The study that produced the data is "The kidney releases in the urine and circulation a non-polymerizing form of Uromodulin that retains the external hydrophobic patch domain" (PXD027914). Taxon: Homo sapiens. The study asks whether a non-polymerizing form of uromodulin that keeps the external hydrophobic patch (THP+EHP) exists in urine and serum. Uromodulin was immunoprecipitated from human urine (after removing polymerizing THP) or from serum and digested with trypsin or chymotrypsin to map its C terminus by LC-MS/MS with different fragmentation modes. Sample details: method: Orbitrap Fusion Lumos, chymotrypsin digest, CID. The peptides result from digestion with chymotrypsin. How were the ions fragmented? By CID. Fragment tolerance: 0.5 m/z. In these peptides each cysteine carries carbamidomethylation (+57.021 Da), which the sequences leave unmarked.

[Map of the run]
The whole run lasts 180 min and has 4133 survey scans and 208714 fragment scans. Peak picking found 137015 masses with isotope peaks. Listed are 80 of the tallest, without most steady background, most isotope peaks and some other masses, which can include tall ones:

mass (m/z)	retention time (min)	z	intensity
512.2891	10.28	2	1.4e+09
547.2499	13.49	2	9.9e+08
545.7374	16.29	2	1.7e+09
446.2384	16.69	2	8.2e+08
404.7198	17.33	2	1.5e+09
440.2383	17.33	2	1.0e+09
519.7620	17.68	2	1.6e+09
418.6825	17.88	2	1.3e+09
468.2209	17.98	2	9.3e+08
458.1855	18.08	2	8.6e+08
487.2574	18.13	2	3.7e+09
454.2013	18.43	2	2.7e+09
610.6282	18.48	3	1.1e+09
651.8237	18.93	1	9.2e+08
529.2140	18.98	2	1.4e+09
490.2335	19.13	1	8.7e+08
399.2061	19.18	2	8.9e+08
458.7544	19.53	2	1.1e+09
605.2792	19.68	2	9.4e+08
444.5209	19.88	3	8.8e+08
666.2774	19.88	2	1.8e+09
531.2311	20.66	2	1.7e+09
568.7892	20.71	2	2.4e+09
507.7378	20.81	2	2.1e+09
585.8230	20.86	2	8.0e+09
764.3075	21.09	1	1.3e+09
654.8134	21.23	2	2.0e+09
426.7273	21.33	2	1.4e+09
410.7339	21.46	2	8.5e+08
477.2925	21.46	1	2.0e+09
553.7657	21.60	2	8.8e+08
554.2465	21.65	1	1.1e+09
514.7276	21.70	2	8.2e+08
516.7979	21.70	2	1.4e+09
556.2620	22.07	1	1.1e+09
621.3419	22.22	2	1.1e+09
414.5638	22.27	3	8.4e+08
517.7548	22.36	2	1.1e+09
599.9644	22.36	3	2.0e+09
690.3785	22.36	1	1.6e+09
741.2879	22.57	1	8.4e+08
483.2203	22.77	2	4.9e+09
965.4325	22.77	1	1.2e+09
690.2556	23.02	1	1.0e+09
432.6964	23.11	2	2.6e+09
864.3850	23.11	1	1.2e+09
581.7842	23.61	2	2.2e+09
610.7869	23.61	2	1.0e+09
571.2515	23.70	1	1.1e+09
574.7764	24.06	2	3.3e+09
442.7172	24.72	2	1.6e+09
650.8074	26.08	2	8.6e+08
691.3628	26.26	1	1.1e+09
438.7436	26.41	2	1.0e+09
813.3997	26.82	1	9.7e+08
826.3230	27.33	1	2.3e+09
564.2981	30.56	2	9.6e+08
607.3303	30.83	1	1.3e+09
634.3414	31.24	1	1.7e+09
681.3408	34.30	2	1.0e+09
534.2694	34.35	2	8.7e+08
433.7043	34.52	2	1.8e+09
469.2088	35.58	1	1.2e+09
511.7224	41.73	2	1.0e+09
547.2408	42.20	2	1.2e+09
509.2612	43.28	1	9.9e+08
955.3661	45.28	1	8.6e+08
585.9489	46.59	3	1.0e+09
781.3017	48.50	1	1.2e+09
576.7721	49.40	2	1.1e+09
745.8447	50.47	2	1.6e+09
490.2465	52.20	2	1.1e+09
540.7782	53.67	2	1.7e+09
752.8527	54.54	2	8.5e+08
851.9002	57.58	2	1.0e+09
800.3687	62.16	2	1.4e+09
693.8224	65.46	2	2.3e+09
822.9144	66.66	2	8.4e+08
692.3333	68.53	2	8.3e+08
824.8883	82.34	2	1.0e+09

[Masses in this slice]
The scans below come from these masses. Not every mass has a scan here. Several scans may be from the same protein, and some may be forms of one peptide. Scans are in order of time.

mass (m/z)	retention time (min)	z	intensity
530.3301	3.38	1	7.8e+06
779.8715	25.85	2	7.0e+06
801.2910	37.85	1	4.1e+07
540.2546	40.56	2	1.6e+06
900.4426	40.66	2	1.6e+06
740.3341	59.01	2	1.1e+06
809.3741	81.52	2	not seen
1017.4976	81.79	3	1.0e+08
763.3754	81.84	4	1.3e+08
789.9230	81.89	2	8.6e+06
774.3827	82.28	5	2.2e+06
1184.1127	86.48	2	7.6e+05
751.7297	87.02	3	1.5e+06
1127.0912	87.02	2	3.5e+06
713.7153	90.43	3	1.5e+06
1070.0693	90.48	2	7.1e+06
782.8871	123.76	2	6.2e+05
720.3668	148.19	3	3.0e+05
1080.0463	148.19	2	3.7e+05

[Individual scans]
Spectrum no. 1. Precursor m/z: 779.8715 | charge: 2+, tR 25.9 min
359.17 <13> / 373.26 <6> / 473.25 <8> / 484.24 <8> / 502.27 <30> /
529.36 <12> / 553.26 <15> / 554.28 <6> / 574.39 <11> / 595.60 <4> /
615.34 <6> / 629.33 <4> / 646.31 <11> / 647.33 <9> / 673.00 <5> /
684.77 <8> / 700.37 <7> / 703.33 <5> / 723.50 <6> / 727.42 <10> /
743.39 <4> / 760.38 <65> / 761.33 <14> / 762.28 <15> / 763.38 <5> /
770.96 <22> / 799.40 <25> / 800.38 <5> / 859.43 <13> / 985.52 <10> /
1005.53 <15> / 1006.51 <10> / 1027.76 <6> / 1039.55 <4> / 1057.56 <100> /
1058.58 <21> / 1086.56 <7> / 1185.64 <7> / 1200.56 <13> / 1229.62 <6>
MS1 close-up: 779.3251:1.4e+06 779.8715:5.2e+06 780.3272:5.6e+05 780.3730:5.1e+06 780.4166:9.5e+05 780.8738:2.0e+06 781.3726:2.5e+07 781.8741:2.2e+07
ID: LTDGDPTVGETNPRS [high, 99%]
Peaks accounted for: {"y4+": 473.25, "y5+": 574.39, "y6+": 703.33, "y7+": 760.38, "y8+": 859.43, "y10+": 1057.56, "y10++": 529.36, "y12+": 1229.62, "y12++": 615.34, "y13++": 673.00, "y14++": 723.50, "b5+": 502.27, "b7+": 700.37, "b8+": 799.40, "b10+": 985.52, "b11+": 1086.56, "b12+": 1200.56, "b14++": 727.42, "y7-NH3+": 743.39, "y10-H2O+": 1039.55, "b5-H2O+": 484.24, "y3+ or a4+": 359.17, "precursor-H2O++": 770.96, "y7+ iso1": 761.33, "b8+ iso1": 800.38, "y10+ iso1": 1058.58}

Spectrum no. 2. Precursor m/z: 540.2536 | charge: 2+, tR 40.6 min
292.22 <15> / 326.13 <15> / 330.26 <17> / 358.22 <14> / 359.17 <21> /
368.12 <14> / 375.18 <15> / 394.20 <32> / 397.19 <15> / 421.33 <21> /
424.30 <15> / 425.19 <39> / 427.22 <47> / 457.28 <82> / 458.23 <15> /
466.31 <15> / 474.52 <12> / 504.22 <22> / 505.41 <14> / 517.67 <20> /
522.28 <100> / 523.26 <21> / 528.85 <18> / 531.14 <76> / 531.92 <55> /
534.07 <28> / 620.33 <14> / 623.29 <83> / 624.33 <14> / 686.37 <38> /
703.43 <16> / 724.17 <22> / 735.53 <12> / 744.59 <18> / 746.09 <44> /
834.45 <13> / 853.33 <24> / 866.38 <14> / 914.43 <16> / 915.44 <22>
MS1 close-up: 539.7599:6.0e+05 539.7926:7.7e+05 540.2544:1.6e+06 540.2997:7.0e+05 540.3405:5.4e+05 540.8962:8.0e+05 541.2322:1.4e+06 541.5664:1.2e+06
ID: VEEVTQNNF [high, 99%]
Peaks accounted for: {"y3+": 394.20, "y4+": 522.28, "y5+": 623.29, "b3+": 358.22, "b4+": 457.28, "b6+": 686.37, "b8+": 914.43, "a3+": 330.26, "precursor-H2O++": 531.14, "b4+ iso1": 458.23, "y4+ iso1": 523.26, "y5+ iso1": 624.33}

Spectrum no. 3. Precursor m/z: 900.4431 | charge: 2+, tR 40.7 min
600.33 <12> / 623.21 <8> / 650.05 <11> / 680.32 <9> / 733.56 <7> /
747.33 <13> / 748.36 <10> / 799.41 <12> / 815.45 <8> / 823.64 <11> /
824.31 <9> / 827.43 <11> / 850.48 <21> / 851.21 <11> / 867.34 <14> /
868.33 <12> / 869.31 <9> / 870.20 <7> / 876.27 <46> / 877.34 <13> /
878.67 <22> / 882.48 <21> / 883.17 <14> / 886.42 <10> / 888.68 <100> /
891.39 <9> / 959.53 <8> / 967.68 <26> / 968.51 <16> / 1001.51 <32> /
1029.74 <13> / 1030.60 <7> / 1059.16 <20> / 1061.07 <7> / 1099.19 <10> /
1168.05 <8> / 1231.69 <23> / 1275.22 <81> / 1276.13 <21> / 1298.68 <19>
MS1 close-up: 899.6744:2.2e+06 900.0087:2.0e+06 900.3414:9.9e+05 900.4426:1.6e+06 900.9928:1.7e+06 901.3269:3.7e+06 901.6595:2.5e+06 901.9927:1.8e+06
Compared with scan 1, the neutral mass is about 241.14 Da heavier. Shared peaks include scan 1's b8+. Shifted by that mass, divided by the ion's charge: scan 1's y5+ to 815.45 (y7+ here), y7+ to 1001.51 (y9+ here), y10+ to 1298.68 (y12+ here), y10++ to 650.05 (y12++ here).
ID: LTDGDPTVGETNPRSIQ [fairly high, 90%]
Peaks accounted for: {"y5+": 600.33, "y7+": 815.45, "y9+": 1001.51, "y12+": 1298.68, "y12++": 650.05, "b8+": 799.41, "precursor-H2O++": 891.39}

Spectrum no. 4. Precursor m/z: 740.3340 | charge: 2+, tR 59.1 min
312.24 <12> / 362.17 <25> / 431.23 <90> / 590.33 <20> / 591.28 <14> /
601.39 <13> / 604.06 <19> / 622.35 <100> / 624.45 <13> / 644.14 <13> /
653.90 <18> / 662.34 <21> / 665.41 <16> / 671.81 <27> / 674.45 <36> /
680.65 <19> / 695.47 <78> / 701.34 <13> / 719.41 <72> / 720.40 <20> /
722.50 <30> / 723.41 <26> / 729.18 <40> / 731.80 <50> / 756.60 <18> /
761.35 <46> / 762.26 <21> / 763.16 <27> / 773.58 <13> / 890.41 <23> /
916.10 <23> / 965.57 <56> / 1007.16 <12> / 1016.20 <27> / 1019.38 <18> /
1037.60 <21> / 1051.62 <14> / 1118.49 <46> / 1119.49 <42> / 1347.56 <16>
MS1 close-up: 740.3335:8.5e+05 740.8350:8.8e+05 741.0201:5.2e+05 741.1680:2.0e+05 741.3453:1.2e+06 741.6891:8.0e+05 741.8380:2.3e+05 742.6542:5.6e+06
ID: EYPSNAVEEVTQN [high, 99%]
Peaks accounted for: {"y5+": 590.33, "y6+": 719.41, "b5+": 591.28, "b6+": 662.34, "b7+": 761.35, "b8+": 890.41, "b9+": 1019.38, "b10+": 1118.49, "b12+": 1347.56, "y6-H2O+": 701.34, "y3+ or a3+": 362.17, "precursor-H2O++": 731.80, "y6+ iso1": 720.40, "b7+ iso1": 762.26}

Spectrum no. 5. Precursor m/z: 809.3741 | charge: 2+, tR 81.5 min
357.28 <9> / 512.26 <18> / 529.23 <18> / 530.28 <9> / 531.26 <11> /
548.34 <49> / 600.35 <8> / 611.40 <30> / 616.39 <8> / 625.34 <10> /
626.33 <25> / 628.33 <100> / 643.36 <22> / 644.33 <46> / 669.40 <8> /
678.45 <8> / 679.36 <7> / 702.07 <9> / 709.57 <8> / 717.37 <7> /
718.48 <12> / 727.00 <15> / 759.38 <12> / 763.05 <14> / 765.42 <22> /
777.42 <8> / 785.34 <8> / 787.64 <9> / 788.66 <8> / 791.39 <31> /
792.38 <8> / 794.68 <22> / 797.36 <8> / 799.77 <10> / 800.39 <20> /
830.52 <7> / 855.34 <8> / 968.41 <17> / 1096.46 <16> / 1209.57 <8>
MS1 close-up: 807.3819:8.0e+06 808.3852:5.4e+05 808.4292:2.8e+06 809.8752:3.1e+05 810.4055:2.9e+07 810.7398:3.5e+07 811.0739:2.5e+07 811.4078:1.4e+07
ID: IHEDSDSALQLQDF [fairly high, 90%]
Peaks accounted for: {"b8+": 855.34, "b9+": 968.41, "b10+": 1096.46, "b11+": 1209.57, "b13++": 727.00, "precursor-H2O++": 800.39}

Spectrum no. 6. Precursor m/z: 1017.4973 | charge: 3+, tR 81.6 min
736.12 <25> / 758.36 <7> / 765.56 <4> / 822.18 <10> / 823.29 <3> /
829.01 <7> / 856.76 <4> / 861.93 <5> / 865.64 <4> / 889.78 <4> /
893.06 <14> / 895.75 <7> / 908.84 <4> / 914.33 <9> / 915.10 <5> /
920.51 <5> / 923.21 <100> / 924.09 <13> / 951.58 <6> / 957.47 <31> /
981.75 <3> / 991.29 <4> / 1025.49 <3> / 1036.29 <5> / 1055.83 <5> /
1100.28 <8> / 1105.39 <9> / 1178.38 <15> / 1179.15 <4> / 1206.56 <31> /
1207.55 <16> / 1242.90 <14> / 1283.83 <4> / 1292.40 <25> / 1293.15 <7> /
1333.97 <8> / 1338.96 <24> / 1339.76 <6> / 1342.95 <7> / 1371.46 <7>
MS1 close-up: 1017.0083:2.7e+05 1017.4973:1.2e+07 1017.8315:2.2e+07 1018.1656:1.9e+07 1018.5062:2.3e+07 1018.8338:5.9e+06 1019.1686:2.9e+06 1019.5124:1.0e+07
ID: CVDPRHRQGPVNLLSDPEQGVEVTGQY [fairly high, 90%]
Peaks accounted for: {"y11+": 1206.56, "y24++": 1338.96, "y24+++": 893.06, "b14++": 822.18, "b15++": 865.64, "b16++": 923.21, "b18++": 1036.29, "b19++": 1100.28, "b21++": 1178.38, "b22++": 1242.90, "b23++": 1292.40, "b24++": 1342.95, "b25++": 1371.46, "b26+++": 957.47, "y11+ iso1": 1207.55}

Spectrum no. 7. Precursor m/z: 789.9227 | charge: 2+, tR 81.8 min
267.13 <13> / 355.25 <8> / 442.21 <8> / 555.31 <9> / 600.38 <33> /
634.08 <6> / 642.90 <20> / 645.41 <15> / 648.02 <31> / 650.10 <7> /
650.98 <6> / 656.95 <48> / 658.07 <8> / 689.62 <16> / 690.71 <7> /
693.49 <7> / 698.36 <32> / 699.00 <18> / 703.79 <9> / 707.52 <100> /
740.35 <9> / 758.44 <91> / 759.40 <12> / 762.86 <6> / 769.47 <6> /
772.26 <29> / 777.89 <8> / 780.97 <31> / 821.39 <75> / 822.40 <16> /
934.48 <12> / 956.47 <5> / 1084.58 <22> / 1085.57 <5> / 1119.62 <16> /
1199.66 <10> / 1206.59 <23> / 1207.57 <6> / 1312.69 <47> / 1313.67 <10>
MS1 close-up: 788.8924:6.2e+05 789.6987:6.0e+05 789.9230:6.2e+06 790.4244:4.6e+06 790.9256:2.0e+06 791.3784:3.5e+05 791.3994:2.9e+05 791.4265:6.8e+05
ID: TATVSGKLPTQN[Deamidated]ITF [medium, 75%]; alternatively TATVSGKLPTQ[Deamidated]NITF [very low, 25%]
Positional isomers that this scan does not fully resolve.
Peaks accounted for, assuming the first: {"y2+": 267.13, "y7+": 821.39, "y8+": 934.48, "y10+": 1119.62, "y11+": 1206.59, "y13++": 703.79, "b7+": 645.41, "b8+": 758.44, "b10+": 956.47, "b11+": 1084.58, "b12+": 1199.66, "b12++": 600.38, "b13+": 1312.69, "b13++": 656.95, "b14++": 707.52, "b4-H2O+": 355.25, "b5-H2O+": 442.21, "b8-H2O+": 740.35, "precursor-H2O++": 780.97, "b8+ iso1": 759.40, "y7+ iso1": 822.40, "b11+ iso1": 1085.57, "y11+ iso1": 1207.57, "b13+ iso1": 1313.67}

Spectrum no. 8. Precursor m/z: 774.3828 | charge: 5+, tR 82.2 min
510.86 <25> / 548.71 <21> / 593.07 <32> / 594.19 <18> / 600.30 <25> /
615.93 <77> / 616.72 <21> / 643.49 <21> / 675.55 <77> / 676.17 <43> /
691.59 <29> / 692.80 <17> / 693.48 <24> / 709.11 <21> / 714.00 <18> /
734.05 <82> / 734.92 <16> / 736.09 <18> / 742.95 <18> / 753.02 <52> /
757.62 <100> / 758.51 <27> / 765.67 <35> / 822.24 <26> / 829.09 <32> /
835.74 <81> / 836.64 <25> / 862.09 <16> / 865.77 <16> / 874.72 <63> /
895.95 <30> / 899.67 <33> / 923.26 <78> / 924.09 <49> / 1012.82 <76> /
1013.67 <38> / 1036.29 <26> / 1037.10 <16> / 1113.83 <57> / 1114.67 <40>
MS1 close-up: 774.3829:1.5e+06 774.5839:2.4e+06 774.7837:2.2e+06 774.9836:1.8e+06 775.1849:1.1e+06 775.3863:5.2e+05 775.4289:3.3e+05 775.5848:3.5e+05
Compared with scan 6, the neutral mass is about 817.41 Da heavier. Recurring here: scan 6's b14++, b15++, b16++ and b18++.
ID: CVDPRHRQGPVNLLSDPEQGVEVTGQYEREKAGF [fairly high, 90%]
Peaks accounted for: {"y13++": 757.62, "y16++": 899.67, "y18++": 1012.82, "y18+++": 675.55, "y19+++": 714.00, "y20++": 1113.83, "y20+++": 742.95, "b12++": 709.11, "b13++": 765.67, "b14++": 822.24, "b15++": 865.77, "b16++": 923.26, "b18++": 1036.29, "b19+++": 734.05, "b20+++": 753.02, "b22+++": 829.09, "b23+++": 862.09, "a5+": 600.30}

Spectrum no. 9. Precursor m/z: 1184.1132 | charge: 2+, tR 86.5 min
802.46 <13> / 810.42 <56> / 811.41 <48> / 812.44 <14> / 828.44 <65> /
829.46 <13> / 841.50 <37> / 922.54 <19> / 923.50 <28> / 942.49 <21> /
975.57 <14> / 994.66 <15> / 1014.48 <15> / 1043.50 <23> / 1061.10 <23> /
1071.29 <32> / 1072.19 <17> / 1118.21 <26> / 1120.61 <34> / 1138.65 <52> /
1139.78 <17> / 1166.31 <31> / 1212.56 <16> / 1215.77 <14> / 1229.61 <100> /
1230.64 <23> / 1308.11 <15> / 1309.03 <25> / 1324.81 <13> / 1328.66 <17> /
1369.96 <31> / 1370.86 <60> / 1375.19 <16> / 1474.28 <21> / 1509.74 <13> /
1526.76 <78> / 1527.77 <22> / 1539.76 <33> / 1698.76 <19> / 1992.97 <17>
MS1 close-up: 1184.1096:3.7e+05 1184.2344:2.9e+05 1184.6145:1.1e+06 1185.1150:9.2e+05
ID: IILLTDGDPTVGETNPRSIQNN [high, 99%]
Peaks accounted for: {"y7+": 828.44, "y8+": 942.49, "y9+": 1043.50, "y11+": 1229.61, "y12+": 1328.66, "y14+": 1526.76, "y16+": 1698.76, "y19++": 1014.48, "y20++": 1071.29, "b8+": 841.50, "b11+": 1138.65, "b13+": 1324.81, "b15+": 1539.76, "b19+": 1992.97, "b20++": 1061.10, "b21++": 1118.21, "y7-H2O+": 810.42, "y11-NH3+": 1212.56, "y14-NH3+": 1509.74, "b11-H2O+": 1120.61, "y7+ iso1": 829.46, "b11+ iso1": 1139.78, "y11+ iso1": 1230.64, "y14+ iso1": 1527.77}

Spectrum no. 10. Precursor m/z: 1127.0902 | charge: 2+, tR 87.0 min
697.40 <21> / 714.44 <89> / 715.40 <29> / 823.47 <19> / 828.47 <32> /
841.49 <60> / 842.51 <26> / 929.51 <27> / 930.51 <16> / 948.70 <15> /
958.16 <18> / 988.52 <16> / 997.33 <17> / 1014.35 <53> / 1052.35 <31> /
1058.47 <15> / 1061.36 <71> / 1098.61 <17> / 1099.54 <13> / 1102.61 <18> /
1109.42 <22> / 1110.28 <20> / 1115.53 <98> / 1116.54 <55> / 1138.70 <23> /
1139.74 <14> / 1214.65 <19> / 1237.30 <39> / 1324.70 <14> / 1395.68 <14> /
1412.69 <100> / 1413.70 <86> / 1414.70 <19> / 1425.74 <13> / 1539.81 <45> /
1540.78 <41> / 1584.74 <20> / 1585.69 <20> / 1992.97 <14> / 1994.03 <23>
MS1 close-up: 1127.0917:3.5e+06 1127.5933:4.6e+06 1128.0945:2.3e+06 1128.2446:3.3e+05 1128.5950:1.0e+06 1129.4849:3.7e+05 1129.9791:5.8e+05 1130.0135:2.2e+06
Relative to scan 9, this peptide measures about 114.05 Da lighter. The peaks in common include scan 9's b8+, b11+, b13+, b15+, b19+ and b20++. Shifted by that mass: that scan's y7+ to 714.44 (y6+ here), y8+ to 828.47 (y7+ here), y9+ to 929.51 (y8+ here), y11+ to 1115.53 (y10+ here), y12+ to 1214.65 (y11+ here).
ID: IILLTDGDPTVGETNPRSIQN [high, 99%]
Peaks accounted for: {"y6+": 714.44, "y7+": 828.47, "y8+": 929.51, "y9+": 1058.47, "y10+": 1115.53, "y11+": 1214.65, "y13+": 1412.69, "y15+": 1584.74, "y19++": 1014.35, "b8+": 841.49, "b11+": 1138.70, "b13+": 1324.70, "b14+": 1425.74, "b15+": 1539.81, "b19+": 1992.97, "b19++": 997.33, "b20++": 1061.36, "y6-NH3+": 697.40, "y10-NH3+": 1098.61, "y13-NH3+": 1395.68, "y18-H2O++": 948.70, "b8-H2O+": 823.47, "y6+ iso1": 715.40, "b8+ iso1": 842.51, "y8+ iso1": 930.51, "y10-NH3+ iso1": 1099.54, "y10+ iso1": 1116.54, "b11+ iso1": 1139.74, "y13+ iso1": 1413.70, "b15+ iso1": 1540.78, "y15+ iso1": 1585.69}

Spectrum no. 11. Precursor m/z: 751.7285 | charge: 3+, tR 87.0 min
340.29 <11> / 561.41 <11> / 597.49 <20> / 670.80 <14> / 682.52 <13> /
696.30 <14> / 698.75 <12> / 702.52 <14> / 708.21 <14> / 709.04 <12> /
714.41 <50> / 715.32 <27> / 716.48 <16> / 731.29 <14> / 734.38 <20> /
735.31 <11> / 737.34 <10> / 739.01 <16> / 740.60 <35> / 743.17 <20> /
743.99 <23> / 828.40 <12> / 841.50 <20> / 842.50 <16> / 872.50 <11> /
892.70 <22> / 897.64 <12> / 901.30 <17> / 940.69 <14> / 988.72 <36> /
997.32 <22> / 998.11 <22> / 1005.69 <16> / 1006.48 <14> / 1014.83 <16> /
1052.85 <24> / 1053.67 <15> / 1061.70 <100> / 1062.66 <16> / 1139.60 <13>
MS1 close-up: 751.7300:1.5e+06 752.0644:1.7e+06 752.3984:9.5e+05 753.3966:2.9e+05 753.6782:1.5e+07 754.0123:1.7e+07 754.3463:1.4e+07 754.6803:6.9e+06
Same neutral mass as scan 10, in a different charge state and at about the same time. Shared peaks include that scan's b8+, b19++, y6+ and y7+.
ID: IILLTDGDPTVGETNPRSIQN [fairly high, 90%]
Peaks accounted for: {"y6+": 714.41, "y7+": 828.40, "y17++": 901.30, "b3+": 340.29, "b8+": 841.50, "b18++": 940.69, "b19++": 997.32, "y6-H2O+": 696.30, "y6+ iso1": 715.32}

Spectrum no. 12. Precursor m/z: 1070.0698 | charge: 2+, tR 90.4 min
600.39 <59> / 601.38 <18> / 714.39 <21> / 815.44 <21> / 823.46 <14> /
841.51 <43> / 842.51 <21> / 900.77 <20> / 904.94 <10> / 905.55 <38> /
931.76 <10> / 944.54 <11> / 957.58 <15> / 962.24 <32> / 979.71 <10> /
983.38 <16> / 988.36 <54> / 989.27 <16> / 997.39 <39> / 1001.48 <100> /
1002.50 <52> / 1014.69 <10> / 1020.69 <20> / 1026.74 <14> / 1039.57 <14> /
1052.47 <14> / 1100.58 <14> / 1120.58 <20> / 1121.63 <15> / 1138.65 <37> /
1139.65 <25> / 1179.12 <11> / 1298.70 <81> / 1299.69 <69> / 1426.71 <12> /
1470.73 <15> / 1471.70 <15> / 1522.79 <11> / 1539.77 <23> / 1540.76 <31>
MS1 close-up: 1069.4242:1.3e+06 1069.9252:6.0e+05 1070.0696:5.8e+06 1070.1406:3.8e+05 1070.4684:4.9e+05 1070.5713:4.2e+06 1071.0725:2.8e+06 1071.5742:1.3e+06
Against scan 11, this peptide measures about 114.04 Da lighter. The peaks in common include scan 11's b8+. Moved by the same mass: that scan's y6+ to 600.39 (y5+ here), y7+ to 714.39 (y6+ here).
ID: IILLTDGDPTVGETNPRSIQ [high, 99%]
Peaks accounted for: {"y5+": 600.39, "y6+": 714.39, "y7+": 815.44, "y8+": 944.54, "y9+": 1001.48, "y10+": 1100.58, "y12+": 1298.70, "y14+": 1470.73, "y17++": 900.77, "b8+": 841.51, "b10+": 1039.57, "b11+": 1138.65, "b15+": 1539.77, "b8-H2O+": 823.46, "b11-H2O+": 1120.58, "b15-NH3+": 1522.79, "y5+ iso1": 601.38, "b8+ iso1": 842.51, "y9+ iso1": 1002.50, "b11-H2O+ iso1": 1121.63, "b11+ iso1": 1139.65, "y12+ iso1": 1299.69, "y14+ iso1": 1471.70}

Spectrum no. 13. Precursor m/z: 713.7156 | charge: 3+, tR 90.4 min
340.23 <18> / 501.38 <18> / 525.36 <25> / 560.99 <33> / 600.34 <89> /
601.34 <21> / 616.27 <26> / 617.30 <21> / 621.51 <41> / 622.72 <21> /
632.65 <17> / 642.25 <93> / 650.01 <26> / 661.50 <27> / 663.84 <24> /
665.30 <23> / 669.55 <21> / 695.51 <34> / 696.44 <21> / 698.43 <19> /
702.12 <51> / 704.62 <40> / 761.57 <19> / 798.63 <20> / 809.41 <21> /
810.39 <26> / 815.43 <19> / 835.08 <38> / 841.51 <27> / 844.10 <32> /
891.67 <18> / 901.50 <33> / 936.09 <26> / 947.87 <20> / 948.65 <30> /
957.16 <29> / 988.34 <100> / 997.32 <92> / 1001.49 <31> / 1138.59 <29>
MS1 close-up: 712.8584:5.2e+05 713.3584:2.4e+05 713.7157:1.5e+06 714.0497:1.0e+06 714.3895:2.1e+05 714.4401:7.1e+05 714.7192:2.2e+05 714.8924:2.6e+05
The same neutral mass as scan 12, in a different charge state and at about the same time. Shared peaks include scan 12's b8+, b11+, y5+, y7+ and y9+.
ID: IILLTDGDPTVGETNPRSIQ [high, 99%]
Peaks accounted for: {"y5+": 600.34, "y7+": 815.43, "y9+": 1001.49, "y9++": 501.38, "y12++": 650.01, "y16++": 844.10, "y18++": 957.16, "b3+": 340.23, "b6+": 669.55, "b8+": 841.51, "b11+": 1138.59, "b19++": 997.32, "y17-H2O++": 891.67, "b11-H2O++": 560.99, "b14-H2O++": 704.62, "b15-H2O++": 761.57, "a7+ or y13-H2O++": 698.43}

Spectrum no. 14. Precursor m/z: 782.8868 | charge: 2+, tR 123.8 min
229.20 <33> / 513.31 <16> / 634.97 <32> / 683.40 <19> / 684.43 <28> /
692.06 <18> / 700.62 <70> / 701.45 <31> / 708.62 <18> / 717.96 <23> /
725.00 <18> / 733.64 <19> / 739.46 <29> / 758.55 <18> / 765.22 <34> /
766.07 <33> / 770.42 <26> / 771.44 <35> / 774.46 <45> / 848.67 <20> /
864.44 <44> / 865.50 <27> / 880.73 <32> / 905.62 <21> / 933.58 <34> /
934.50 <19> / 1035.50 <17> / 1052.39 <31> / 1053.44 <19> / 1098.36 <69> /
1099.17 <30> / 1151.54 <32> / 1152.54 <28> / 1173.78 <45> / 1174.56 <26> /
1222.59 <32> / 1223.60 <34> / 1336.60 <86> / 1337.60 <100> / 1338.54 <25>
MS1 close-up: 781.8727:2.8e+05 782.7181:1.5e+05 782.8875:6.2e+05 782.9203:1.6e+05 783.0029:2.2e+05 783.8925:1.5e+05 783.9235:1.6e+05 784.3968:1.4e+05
ID: QLQDFYQEVANPL [high, 98%]
Peaks accounted for: {"y2+": 229.20, "y5+": 513.31, "y7+": 770.42, "y8+": 933.58, "b8+": 1052.39, "b9+": 1151.54, "b10+": 1222.59, "b11+": 1336.60, "b8-NH3+": 1035.50, "y8+ iso1": 934.50, "b8+ iso1": 1053.44, "b9+ iso1": 1152.54}

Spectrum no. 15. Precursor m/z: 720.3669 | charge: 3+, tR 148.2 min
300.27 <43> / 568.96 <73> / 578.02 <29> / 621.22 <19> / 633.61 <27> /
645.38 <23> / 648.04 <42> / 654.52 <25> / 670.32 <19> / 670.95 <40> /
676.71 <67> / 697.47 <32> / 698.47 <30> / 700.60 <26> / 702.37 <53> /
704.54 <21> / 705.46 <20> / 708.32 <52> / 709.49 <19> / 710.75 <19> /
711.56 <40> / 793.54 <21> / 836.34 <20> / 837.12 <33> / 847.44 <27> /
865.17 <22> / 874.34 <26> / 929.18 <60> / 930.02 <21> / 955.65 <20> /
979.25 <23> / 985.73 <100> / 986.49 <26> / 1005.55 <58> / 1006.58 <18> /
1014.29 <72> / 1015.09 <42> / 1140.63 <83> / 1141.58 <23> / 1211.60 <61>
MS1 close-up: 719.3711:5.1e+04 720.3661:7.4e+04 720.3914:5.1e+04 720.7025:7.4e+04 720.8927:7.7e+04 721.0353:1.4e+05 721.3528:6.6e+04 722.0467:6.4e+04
ID: TIQQLLEQTVSASDADQQAL [low, 60%]
Peaks accounted for: {"y6+": 645.38, "y8+": 847.44, "y10+": 1005.55, "b6+": 697.47, "b10++": 578.02, "b11++": 621.22, "b13++": 700.60, "b15++": 793.54, "b18++": 979.25, "b19++": 1014.29, "b10-H2O++": 568.96, "b12-H2O++": 648.04, "y10+ iso1": 1006.58}

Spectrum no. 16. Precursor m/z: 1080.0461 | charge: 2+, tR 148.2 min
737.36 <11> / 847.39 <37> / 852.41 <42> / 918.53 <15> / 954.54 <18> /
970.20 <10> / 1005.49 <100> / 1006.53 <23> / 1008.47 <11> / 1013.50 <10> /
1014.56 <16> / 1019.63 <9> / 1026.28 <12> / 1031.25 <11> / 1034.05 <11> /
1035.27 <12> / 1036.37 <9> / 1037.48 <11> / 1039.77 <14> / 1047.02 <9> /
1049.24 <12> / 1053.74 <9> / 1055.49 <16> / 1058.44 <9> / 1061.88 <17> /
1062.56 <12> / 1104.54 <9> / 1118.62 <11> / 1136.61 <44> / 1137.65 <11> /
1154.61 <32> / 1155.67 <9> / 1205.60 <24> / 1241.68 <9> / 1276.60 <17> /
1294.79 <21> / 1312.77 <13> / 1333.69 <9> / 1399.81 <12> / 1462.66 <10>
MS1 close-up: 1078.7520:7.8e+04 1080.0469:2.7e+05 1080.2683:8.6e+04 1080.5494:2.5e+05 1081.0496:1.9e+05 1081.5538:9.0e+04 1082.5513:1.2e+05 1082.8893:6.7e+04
ID: TIQQLLEQTVSASDADQQAL [fairly high, 90%]
Peaks accounted for: {"y8+": 847.39, "y9+": 918.53, "y10+": 1005.49, "y11+": 1104.54, "y12+": 1205.60, "y13+": 1333.69, "y14+": 1462.66, "b8+": 954.54, "b9+": 1055.49, "b10+": 1154.61, "b11+": 1241.68, "b12+": 1312.77, "b13+": 1399.81, "b10-H2O+": 1136.61, "b12-H2O+": 1294.79, "y10+ iso1": 1006.53, "b10+ iso1": 1155.67}

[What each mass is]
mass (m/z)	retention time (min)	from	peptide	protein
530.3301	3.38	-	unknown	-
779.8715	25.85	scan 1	LTDGDPTVGETNPRS	ITIH4
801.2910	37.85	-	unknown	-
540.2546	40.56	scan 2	VEEVTQNNF	ITIH4
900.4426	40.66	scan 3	LTDGDPTVGETNPRSIQ	ITIH4
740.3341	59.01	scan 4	EYPSNAVEEVTQN	ITIH4
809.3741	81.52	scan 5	IHEDSDSALQLQDF	ITIH4
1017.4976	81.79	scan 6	CVDPRHRQGPVNLLSDPEQGVEVTGQY	ITIH4
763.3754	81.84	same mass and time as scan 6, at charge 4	CVDPRHRQGPVNLLSDPEQGVEVTGQY	ITIH4
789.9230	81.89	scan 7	TATVSGKLPTQN[Deamidated]ITF (site uncertain)	ITIH4
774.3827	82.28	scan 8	CVDPRHRQGPVNLLSDPEQGVEVTGQYEREKAGF	ITIH4
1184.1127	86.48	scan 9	IILLTDGDPTVGETNPRSIQNN	ITIH4
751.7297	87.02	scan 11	IILLTDGDPTVGETNPRSIQN	ITIH4
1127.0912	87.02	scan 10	IILLTDGDPTVGETNPRSIQN	ITIH4
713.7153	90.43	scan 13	IILLTDGDPTVGETNPRSIQ	ITIH4
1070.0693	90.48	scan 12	IILLTDGDPTVGETNPRSIQ	ITIH4
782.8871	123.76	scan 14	QLQDFYQEVANPL	ITIH4
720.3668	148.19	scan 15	TIQQLLEQTVSASDADQQAL (uncertain)	ITIH4, if the peptide is right
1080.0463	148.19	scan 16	TIQQLLEQTVSASDADQQAL	ITIH4

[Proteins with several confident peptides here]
- Scans 1, 2, 3, 4, 5, 6, 7, 8, 9, 10, 11, 12, 13, 14 and 16: 13 peptides of Inter-alpha-trypsin inhibitor heavy chain H4 (ITIH4, Q14624). These scans cover residues 380-401, 440-461, 468-482, 506-520, 552-571 and 747-780 of its 930 residues. Scan 15 may belong here too.